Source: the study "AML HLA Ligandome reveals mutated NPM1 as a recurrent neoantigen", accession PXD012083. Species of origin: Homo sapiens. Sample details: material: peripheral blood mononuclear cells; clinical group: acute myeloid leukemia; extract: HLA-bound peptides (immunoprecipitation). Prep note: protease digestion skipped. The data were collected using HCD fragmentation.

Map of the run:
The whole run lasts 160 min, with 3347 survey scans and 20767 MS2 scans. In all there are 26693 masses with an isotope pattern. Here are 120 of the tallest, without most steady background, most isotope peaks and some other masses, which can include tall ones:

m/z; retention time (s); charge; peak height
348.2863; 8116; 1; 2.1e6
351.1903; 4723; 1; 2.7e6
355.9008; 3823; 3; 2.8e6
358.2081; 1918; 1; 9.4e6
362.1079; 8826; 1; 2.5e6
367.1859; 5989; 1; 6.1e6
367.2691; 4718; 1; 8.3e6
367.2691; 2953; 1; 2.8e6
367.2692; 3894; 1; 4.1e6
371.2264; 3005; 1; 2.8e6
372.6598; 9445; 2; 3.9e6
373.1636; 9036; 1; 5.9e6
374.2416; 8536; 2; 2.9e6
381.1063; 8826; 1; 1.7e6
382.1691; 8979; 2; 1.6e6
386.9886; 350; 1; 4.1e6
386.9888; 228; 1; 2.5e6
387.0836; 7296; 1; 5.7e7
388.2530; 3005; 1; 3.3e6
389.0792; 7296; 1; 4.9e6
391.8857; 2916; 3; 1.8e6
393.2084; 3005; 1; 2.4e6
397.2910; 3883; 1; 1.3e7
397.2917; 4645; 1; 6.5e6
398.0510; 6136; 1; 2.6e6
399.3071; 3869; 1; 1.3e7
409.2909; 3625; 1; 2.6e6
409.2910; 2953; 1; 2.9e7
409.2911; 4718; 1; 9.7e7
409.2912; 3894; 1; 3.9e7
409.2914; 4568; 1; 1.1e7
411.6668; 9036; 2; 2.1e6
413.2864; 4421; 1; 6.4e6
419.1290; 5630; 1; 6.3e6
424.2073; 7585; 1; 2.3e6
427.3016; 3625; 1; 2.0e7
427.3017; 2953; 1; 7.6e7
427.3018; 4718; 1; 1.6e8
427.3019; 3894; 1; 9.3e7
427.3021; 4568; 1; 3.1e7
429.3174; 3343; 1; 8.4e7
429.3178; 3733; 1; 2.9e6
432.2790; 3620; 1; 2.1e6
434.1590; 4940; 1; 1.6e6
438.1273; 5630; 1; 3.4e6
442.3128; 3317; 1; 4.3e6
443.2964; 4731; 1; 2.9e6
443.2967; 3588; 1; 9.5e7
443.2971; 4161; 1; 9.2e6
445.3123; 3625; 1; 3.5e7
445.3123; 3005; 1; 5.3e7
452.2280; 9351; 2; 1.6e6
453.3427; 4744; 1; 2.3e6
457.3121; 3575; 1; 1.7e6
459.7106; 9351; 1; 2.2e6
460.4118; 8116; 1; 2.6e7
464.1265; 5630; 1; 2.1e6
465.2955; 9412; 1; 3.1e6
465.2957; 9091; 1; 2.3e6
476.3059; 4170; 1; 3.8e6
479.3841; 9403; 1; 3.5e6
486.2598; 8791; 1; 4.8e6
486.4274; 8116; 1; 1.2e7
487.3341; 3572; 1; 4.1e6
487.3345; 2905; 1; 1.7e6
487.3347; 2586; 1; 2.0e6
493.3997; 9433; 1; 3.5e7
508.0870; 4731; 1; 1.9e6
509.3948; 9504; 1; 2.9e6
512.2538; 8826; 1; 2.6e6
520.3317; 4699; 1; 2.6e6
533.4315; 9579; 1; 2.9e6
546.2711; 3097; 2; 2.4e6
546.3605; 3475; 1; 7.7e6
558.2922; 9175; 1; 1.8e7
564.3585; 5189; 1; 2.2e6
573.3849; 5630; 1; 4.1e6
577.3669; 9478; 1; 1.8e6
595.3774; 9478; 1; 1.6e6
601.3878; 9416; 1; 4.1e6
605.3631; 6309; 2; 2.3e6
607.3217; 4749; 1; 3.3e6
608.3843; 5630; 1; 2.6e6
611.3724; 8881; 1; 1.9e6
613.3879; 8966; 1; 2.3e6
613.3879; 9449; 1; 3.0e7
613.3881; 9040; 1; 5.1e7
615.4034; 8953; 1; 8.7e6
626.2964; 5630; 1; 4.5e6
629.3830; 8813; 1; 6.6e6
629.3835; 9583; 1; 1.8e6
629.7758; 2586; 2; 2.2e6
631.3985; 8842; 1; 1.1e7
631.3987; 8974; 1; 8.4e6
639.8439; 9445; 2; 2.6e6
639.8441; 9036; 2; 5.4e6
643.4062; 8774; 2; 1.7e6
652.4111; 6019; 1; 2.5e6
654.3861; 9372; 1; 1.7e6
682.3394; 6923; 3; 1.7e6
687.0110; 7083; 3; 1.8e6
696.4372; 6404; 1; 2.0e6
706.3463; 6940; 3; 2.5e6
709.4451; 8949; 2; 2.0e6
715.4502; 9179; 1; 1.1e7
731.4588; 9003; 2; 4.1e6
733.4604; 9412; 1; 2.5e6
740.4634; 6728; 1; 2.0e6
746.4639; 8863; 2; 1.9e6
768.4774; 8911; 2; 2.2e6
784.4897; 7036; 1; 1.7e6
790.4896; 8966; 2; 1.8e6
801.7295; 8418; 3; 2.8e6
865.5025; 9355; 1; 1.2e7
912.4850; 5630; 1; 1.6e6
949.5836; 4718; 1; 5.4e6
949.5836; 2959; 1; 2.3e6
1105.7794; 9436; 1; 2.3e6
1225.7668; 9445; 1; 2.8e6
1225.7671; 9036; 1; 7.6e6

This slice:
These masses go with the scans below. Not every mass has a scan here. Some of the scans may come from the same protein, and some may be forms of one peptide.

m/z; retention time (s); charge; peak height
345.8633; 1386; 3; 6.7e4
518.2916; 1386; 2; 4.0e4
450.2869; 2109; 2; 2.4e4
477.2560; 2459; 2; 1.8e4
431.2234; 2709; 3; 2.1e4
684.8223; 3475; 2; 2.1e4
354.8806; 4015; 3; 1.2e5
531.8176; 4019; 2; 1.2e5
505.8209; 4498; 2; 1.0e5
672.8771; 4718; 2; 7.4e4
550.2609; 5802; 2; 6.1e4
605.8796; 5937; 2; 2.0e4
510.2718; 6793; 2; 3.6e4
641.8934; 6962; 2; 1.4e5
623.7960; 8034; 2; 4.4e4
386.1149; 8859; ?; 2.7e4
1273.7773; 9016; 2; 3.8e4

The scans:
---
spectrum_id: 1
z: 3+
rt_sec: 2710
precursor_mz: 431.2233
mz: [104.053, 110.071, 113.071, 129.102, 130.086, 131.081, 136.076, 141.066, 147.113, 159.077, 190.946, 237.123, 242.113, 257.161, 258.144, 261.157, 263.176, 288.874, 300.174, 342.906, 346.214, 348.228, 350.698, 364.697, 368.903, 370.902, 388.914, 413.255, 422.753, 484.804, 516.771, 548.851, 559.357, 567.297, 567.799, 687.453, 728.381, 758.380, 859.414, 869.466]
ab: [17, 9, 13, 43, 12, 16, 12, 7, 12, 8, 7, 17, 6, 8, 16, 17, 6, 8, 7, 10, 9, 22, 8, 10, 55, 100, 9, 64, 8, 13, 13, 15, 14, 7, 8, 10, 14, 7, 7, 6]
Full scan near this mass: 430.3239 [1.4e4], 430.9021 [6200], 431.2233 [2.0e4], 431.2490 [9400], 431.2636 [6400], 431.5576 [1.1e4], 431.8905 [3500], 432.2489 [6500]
Best match: GTTYGRIHMQK
Est. probability: 0.90
Labelled peaks:
* 104.053 = immonium M
* 110.071 = immonium H
* 129.102 = y1-H2O+
* 130.086 = y1-NH3+
* 131.081 = a2+
* 136.076 = immonium Y
* 141.066 = b2-H2O+
* 147.113 = y1+
* 159.077 = b2+
* 242.113 = b3-H2O+
* 257.161 = y2-H2O+
* 258.144 = y2-NH3+
* 516.771 = y8++
* 567.297 = y9++
* 567.799 = y9++ iso1
* 869.466 = y7+

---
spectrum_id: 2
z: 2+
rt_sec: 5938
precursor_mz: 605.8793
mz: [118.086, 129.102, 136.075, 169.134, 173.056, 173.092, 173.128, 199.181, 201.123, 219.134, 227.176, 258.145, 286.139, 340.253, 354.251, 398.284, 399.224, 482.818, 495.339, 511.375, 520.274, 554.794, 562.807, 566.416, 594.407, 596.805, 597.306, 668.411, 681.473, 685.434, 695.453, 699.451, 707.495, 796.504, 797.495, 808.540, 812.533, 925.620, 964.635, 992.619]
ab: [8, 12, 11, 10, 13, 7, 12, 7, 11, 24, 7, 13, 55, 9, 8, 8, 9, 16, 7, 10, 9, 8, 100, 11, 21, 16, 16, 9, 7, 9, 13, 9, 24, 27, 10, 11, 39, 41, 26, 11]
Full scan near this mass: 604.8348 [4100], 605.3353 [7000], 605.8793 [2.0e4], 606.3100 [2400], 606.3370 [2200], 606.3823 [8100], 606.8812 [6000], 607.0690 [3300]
Best match: DGLIIRKPVTV
Est. probability: 0.99
Labelled peaks:
* 118.086 = y1+
* 173.056 = b2+
* 201.123 = y2-H2O+
* 219.134 = y2+
* 258.145 = a3+
* 286.139 = b3+
* 398.284 = int IRK
* 399.224 = b4+
* 495.339 = int IRKP
* 511.375 = int IIRK
* 668.411 = b6+
* 699.451 = y6+
* 796.504 = b7+
* 812.533 = y7+
* 925.620 = y8+
* 964.635 = a9+
* 992.619 = b9+

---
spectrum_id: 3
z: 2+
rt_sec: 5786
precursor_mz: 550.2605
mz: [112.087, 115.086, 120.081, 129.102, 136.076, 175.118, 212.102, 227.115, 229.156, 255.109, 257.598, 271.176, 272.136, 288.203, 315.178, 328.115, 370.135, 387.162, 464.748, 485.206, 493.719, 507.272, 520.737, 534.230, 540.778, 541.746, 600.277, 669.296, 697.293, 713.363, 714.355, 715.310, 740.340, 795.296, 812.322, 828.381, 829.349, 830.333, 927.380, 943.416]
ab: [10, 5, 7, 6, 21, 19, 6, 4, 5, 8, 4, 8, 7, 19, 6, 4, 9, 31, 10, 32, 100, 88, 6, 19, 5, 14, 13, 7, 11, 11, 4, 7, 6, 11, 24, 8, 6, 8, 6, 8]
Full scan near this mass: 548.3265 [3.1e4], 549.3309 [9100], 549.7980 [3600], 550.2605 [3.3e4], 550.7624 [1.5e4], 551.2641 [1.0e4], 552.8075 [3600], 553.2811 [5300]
Best match: RDDFYDRL
Est. probability: 0.99
Labelled peaks:
* 112.087 = immonium R-NH3
* 120.081 = immonium F
* 136.076 = immonium Y
* 255.109 = b2-NH3+
* 271.176 = y2-NH3+
* 272.136 = b2+
* 288.203 = y2+
* 370.135 = b3-NH3+
* 387.162 = b3+
* 534.230 = b4+
* 541.746 = precursor-NH3++
* 669.296 = a5+
* 697.293 = b5+
* 713.363 = y5+
* 795.296 = b6-NH3+
* 812.322 = b6+
* 828.381 = y6+
* 943.416 = y7+

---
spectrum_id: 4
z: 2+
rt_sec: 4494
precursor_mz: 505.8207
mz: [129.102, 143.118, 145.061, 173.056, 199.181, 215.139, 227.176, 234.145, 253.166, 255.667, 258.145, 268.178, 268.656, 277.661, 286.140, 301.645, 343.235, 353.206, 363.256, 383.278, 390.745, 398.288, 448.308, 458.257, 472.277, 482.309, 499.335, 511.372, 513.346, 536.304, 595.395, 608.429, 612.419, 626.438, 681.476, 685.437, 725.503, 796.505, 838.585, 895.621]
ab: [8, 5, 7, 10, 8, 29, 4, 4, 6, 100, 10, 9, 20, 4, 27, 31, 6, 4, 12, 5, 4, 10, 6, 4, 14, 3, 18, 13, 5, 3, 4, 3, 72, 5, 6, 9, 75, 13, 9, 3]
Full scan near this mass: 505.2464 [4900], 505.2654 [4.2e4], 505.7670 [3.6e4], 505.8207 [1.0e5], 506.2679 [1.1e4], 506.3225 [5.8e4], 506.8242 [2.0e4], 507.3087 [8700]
Relative to scan 2, the neutral mass is about 200.12 Da lighter. The peaks in common include scan 2's b2+, b3+ and b7+. Moved by the same mass: scan 2's y6+ to 499.335 (y4+ here), y7+ to 612.419 (y5+ here), y8+ to 725.503 (y6+ here).
Best match: DGLIIRKPV
Est. probability: 0.99
Labelled peaks:
* 145.061 = a2+
* 173.056 = b2+
* 199.181 = int LI-CO
* 215.139 = y2+
* 227.176 = int LI
* 258.145 = a3+
* 286.140 = b3+
* 343.235 = y3+
* 363.256 = y6++
* 383.278 = int IIR
* 398.288 = int IRK
* 448.308 = y8++
* 482.309 = y4-NH3+
* 499.335 = y4+
* 511.372 = int IIRK
* 595.395 = y5-NH3+
* 612.419 = y5+
* 725.503 = y6+
* 796.505 = b7+
* 838.585 = y7+

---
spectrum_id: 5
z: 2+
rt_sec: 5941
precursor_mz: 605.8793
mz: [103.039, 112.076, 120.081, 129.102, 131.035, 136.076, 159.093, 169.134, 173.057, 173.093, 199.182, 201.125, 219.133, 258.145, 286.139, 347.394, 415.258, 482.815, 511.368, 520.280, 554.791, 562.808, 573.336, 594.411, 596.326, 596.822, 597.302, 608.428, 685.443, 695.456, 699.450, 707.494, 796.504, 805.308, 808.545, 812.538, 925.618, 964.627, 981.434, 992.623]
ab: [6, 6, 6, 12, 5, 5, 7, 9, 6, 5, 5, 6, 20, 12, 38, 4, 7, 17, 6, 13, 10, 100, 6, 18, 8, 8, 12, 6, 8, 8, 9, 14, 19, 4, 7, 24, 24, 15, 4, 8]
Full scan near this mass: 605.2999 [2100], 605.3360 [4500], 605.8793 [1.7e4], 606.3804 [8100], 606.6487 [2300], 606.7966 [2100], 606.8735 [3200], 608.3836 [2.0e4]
The same precursor as scan 2 and at about the same time. Shared peaks include that scan's b2+, b3+, b7+, b9+, y2+, y6+, y7+ and y8+.
Best match: DGLIIRKPVTV
Est. probability: 0.99
Labelled peaks:
* 173.057 = b2+
* 201.125 = y2-H2O+
* 219.133 = y2+
* 258.145 = a3+
* 286.139 = b3+
* 415.258 = y4+
* 511.368 = int IIRK
* 699.450 = y6+
* 796.504 = b7+
* 812.538 = y7+
* 925.618 = y8+
* 964.627 = a9+
* 992.623 = b9+

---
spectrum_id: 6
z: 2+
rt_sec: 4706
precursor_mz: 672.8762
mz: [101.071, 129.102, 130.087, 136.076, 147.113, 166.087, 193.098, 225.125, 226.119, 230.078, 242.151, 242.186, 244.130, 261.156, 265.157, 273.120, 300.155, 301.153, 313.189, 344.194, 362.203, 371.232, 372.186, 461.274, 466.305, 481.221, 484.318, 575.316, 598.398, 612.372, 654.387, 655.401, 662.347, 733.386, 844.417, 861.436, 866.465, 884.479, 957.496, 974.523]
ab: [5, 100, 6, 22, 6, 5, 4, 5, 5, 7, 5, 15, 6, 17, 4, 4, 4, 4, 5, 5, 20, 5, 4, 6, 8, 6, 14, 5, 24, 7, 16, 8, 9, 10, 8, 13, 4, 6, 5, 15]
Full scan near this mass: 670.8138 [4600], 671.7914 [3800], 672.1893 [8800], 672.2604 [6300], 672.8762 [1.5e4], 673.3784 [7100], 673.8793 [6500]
Best match: (+42.01)-SLKLQASNVTNK
Est. probability: 0.99
Labelled peaks:
* 101.071 = immonium Q
* 129.102 = y1-H2O+
* 130.087 = y1-NH3+
* 147.113 = y1+
* 225.125 = b2-H2O+
* 242.151 = int LQ
* 242.186 = int LK
* 244.130 = y2-NH3+
* 261.156 = y2+
* 273.120 = int ASN
* 301.153 = int SNV
* 313.189 = int LQA
* 344.194 = y3-H2O+
* 362.203 = y3+
* 371.232 = b3+
* 372.186 = int ASNV
* 461.274 = y4+
* 466.305 = b4-H2O+
* 484.318 = b4+
* 575.316 = y5+
* 612.372 = b5+
* 662.347 = y6+
* 733.386 = y7+
* 844.417 = y8-NH3+
* 861.436 = y8+
* 866.465 = b8-H2O+
* 884.479 = b8+
* 957.496 = y9-NH3+
* 974.523 = y9+

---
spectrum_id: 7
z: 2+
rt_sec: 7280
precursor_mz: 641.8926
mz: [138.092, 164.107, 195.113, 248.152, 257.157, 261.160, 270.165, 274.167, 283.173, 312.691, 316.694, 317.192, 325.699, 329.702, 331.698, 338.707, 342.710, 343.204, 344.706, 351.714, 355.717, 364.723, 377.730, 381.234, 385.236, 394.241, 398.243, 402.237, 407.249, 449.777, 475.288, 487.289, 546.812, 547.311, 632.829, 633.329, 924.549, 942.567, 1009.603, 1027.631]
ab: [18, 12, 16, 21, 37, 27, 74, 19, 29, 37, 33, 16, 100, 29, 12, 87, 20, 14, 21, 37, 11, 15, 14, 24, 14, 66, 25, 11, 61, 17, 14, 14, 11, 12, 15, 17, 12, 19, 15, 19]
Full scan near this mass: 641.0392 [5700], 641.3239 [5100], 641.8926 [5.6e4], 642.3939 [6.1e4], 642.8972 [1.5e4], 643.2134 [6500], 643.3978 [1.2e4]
Best match: no peptide assigned

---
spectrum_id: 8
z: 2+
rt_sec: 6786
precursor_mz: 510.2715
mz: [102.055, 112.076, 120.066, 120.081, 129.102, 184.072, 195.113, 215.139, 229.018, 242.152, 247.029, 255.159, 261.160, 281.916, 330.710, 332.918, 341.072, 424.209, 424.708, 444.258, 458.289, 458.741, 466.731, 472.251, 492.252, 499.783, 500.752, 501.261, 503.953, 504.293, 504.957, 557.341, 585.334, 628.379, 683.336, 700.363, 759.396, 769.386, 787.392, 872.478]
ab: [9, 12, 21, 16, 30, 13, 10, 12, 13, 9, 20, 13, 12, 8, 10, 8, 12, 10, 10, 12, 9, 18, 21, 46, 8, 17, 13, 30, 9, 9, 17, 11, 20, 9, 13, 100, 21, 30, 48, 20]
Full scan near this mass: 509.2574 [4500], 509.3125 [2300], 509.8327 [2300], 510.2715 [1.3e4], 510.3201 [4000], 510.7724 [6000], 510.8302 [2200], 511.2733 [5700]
Best match: RDSLIDSLT
Est. probability: 0.99
Labelled peaks:
* 102.055 = y1-H2O+
* 120.066 = y1+
* 215.139 = y2-H2O+
* 444.258 = a4+
* 472.251 = b4+
* 501.261 = precursor-H2O++
* 557.341 = a5+
* 585.334 = b5+
* 683.336 = b6-NH3+
* 700.363 = b6+
* 759.396 = a7+
* 769.386 = b7-H2O+
* 787.392 = b7+

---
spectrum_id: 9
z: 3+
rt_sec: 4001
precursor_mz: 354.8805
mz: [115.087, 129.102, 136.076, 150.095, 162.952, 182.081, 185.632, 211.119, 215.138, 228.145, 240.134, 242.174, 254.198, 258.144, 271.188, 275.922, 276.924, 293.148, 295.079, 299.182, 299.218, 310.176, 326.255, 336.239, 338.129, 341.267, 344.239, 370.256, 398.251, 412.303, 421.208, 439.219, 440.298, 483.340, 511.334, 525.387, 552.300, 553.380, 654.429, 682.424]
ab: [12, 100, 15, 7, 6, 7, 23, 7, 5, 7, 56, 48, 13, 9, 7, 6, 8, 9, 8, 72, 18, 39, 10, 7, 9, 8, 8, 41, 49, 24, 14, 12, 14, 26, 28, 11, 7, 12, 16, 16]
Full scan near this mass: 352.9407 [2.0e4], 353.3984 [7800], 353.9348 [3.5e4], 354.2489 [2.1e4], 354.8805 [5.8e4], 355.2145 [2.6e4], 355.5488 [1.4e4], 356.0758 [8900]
Best match: AARVIIEKY
Est. probability: 0.98
Labelled peaks:
* 115.087 = a2+
* 136.076 = immonium Y
* 150.095 = b3++
* 182.081 = y1+
* 271.188 = a3+
* 293.148 = y2-NH3+
* 299.182 = b3+
* 310.176 = y2+
* 370.256 = a4+
* 398.251 = b4+
* 421.208 = y3-H2O+
* 439.219 = y3+
* 440.298 = int ARVI
* 483.340 = a5+
* 511.334 = b5+
* 552.300 = y4+

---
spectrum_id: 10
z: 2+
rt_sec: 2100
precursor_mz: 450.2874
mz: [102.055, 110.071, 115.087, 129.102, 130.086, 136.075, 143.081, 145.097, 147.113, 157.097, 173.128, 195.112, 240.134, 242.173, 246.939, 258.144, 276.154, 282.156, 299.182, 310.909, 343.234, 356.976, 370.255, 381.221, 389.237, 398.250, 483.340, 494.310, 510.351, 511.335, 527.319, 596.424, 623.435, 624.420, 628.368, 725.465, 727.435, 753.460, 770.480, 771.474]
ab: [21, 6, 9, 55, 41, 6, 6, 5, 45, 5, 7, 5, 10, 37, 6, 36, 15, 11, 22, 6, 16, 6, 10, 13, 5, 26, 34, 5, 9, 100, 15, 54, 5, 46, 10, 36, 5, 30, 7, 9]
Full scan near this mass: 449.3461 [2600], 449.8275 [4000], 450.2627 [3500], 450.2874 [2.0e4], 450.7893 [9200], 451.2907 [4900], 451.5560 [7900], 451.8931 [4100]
Relative to scan 9, the neutral mass is about 163.06 Da lighter. Shared peaks include scan 9's b3+, b4+ and b5+. Moved by the same mass: scan 9's y2+ to 147.113 (y1+ here), y3+ to 276.154 (y2+ here), y4+ to 389.237 (y3+ here).
Best match: AARVIIEK
Est. probability: 0.95
Labelled peaks:
* 102.055 = immonium E
* 115.087 = a2+
* 129.102 = y1-H2O+
* 130.086 = y1-NH3+
* 143.081 = b2+
* 147.113 = y1+
* 258.144 = y2-H2O+
* 276.154 = y2+
* 282.156 = b3-NH3+
* 299.182 = b3+
* 370.255 = a4+
* 381.221 = b4-NH3+
* 389.237 = y3+
* 398.250 = b4+
* 483.340 = a5+
* 494.310 = b5-NH3+
* 511.335 = b5+
* 596.424 = a6+
* 624.420 = b6+
* 725.465 = a7+
* 753.460 = b7+

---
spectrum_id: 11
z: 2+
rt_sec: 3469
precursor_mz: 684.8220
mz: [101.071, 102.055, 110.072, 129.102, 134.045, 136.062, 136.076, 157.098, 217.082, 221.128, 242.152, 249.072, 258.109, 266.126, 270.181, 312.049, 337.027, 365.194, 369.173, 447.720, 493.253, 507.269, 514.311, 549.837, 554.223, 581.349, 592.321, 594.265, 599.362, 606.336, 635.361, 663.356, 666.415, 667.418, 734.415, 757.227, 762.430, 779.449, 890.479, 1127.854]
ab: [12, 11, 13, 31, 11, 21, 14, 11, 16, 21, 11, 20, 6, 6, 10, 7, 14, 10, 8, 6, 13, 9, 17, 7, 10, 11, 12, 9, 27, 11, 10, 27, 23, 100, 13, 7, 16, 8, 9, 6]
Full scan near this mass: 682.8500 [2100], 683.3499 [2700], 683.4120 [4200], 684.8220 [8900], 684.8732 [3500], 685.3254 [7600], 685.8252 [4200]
Best match: GVLQGHAVQETDD
Est. probability: 0.99
Labelled peaks:
* 101.071 = immonium Q
* 102.055 = immonium E
* 110.072 = immonium H
* 129.102 = a2+
* 134.045 = y1+
* 157.098 = b2+
* 249.072 = y2+
* 266.126 = int GHA
* 270.181 = b3+
* 365.194 = int GHAV
* 592.321 = b6+
* 635.361 = a7+
* 663.356 = b7+
* 762.430 = b8+
* 890.479 = b9+

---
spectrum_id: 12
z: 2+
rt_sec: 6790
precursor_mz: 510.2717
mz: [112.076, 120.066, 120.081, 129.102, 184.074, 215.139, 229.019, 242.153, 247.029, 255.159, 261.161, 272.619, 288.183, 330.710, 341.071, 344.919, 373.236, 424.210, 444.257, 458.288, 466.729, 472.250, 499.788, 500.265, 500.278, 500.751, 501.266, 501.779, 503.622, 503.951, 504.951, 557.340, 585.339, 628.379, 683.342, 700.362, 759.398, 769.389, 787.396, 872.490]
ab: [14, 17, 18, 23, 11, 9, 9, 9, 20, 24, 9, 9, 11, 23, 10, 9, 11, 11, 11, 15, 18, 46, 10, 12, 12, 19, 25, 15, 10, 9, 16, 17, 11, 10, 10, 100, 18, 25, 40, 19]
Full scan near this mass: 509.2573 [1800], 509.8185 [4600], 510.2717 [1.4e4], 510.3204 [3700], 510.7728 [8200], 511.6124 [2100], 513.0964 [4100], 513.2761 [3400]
The same precursor as scan 8 and at about the same time. The peaks in common include scan 8's b4+, b5+, b6+, b7+ and y1+.
Best match: RDSLIDSLT
Est. probability: 0.99
Labelled peaks:
* 120.066 = y1+
* 215.139 = y2-H2O+
* 444.257 = a4+
* 472.250 = b4+
* 501.266 = precursor-H2O++
* 557.340 = a5+
* 585.339 = b5+
* 683.342 = b6-NH3+
* 700.362 = b6+
* 759.398 = a7+
* 769.389 = b7-H2O+
* 787.396 = b7+

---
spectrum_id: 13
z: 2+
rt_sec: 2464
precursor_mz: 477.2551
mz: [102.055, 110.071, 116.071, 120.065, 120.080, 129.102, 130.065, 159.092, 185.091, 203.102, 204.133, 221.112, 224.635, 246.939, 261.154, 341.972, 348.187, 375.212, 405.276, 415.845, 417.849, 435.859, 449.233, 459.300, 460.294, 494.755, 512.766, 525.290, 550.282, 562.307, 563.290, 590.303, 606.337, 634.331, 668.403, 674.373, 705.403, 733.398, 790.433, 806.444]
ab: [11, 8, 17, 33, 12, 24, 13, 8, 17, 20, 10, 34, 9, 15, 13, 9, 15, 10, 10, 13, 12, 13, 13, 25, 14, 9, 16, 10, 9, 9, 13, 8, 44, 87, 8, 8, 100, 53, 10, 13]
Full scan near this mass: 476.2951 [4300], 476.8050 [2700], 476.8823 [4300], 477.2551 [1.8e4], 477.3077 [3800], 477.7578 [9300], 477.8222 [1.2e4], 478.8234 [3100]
Best match: FARSTAVTT
Est. probability: 0.99
Labelled peaks:
* 102.055 = y1-H2O+
* 120.065 = y1+
* 120.080 = immonium F
* 203.102 = y2-H2O+
* 221.112 = y2+
* 375.212 = b3+
* 563.290 = b5+
* 606.337 = a6+
* 634.331 = b6+
* 705.403 = a7+
* 733.398 = b7+
* 806.444 = y8+

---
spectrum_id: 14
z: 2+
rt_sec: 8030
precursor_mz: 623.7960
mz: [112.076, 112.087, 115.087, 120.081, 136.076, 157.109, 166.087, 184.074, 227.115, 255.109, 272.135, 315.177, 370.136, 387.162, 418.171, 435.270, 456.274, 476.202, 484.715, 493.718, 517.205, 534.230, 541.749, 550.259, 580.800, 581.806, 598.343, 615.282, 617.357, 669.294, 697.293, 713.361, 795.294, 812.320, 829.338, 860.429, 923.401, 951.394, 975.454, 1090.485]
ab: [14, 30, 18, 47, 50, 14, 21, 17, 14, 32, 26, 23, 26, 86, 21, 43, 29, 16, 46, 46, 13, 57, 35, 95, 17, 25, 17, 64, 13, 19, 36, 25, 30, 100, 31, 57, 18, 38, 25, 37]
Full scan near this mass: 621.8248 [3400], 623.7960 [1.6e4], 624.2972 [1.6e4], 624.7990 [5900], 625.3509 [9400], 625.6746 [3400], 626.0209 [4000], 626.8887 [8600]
Relative to scan 3, this peptide measures about 147.07 Da heavier. The peaks in common include scan 3's b2+, b3+, b4+, b5+ and b6+. Moved by the same mass: scan 3's y2+ to 435.270 (y3+ here), y5+ to 860.429 (y6+ here), y6+ to 975.454 (y7+ here), y7+ to 1090.485 (y8+ here).
Best match: RDDFYDRLF
Est. probability: 0.99
Labelled peaks:
* 112.087 = immonium R-NH3
* 120.081 = immonium F
* 136.076 = immonium Y
* 166.087 = y1+
* 255.109 = b2-NH3+
* 272.135 = b2+
* 370.136 = b3-NH3+
* 387.162 = b3+
* 435.270 = y3+
* 476.202 = b7-NH3++
* 484.715 = b7++
* 517.205 = b4-NH3+
* 534.230 = b4+
* 615.282 = precursor-NH3++
* 669.294 = a5+
* 697.293 = b5+
* 713.361 = y5+
* 795.294 = b6-NH3+
* 812.320 = b6+
* 860.429 = y6+
* 951.394 = b7-NH3+
* 975.454 = y7+
* 1090.485 = y8+

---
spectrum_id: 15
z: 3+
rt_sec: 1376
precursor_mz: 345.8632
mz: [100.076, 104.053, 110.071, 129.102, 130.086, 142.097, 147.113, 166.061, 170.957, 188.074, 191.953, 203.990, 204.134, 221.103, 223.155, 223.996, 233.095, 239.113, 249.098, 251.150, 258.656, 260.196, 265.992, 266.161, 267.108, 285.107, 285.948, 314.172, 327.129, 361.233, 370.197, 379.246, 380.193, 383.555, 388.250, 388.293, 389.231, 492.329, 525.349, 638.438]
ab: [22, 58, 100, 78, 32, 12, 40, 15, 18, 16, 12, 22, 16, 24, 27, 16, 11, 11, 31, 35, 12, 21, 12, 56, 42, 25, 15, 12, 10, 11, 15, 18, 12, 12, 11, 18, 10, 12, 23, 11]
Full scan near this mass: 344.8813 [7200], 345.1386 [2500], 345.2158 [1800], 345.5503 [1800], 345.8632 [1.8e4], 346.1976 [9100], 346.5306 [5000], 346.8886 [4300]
Best match: MEHIHKLK
Est. probability: 0.99
Labelled peaks:
* 104.053 = immonium M
* 110.071 = immonium H
* 129.102 = y1-H2O+
* 130.086 = y1-NH3+
* 147.113 = y1+
* 233.095 = a2+
* 260.196 = y2+
* 379.246 = int IHK
* 380.193 = int EHI
* 388.250 = y6++
* 388.293 = y3+
* 492.329 = int IHKL
* 525.349 = y4+
* 638.438 = y5+

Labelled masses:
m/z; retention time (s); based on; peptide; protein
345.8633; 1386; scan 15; MEHIHKLK; RPL19
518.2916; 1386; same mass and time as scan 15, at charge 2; MEHIHKLK; RPL19
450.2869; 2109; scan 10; AARVIIEK; RPS17
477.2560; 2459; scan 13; FARSTAVTT; RALY
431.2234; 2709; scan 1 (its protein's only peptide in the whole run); GTTYGRIHMQK; RPF2 (rests on one peptide)
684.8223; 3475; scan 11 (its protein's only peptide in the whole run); GVLQGHAVQETDD; SERPINA1 of Bos taurus, a contaminant (rests on one peptide)
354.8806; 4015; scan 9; AARVIIEKY; RPS17
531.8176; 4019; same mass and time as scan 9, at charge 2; AARVIIEKY; RPS17
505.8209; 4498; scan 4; DGLIIRKPV; RPL19
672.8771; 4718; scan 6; (+42.01)-SLKLQASNVTNK; RALY
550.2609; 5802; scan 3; RDDFYDRL; RALY
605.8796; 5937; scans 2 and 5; DGLIIRKPVTV; RPL19
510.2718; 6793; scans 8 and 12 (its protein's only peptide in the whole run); RDSLIDSLT; EIF6 (rests on one peptide)
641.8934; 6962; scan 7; unknown; -
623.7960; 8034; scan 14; RDDFYDRLF; RALY
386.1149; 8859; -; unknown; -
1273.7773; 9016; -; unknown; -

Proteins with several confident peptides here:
- Scans 2, 4, 5 and 15: 3 peptides of Large ribosomal subunit protein eL19 (RPL19, P84098). These scans cover residues 47-57 and 139-146 of its 196 residues.
- Scans 3, 6, 13 and 14: 4 peptides of RNA-binding protein Raly (RALY, Q9UKM9). These scans cover residues 2-13, 120-128 and 167-175 of its 306 residues.
- Scans 9 and 10: 2 peptides of Small ribosomal subunit protein eS17 (RPS17, P08708). These scans cover residues 12-20 of its 135 residues.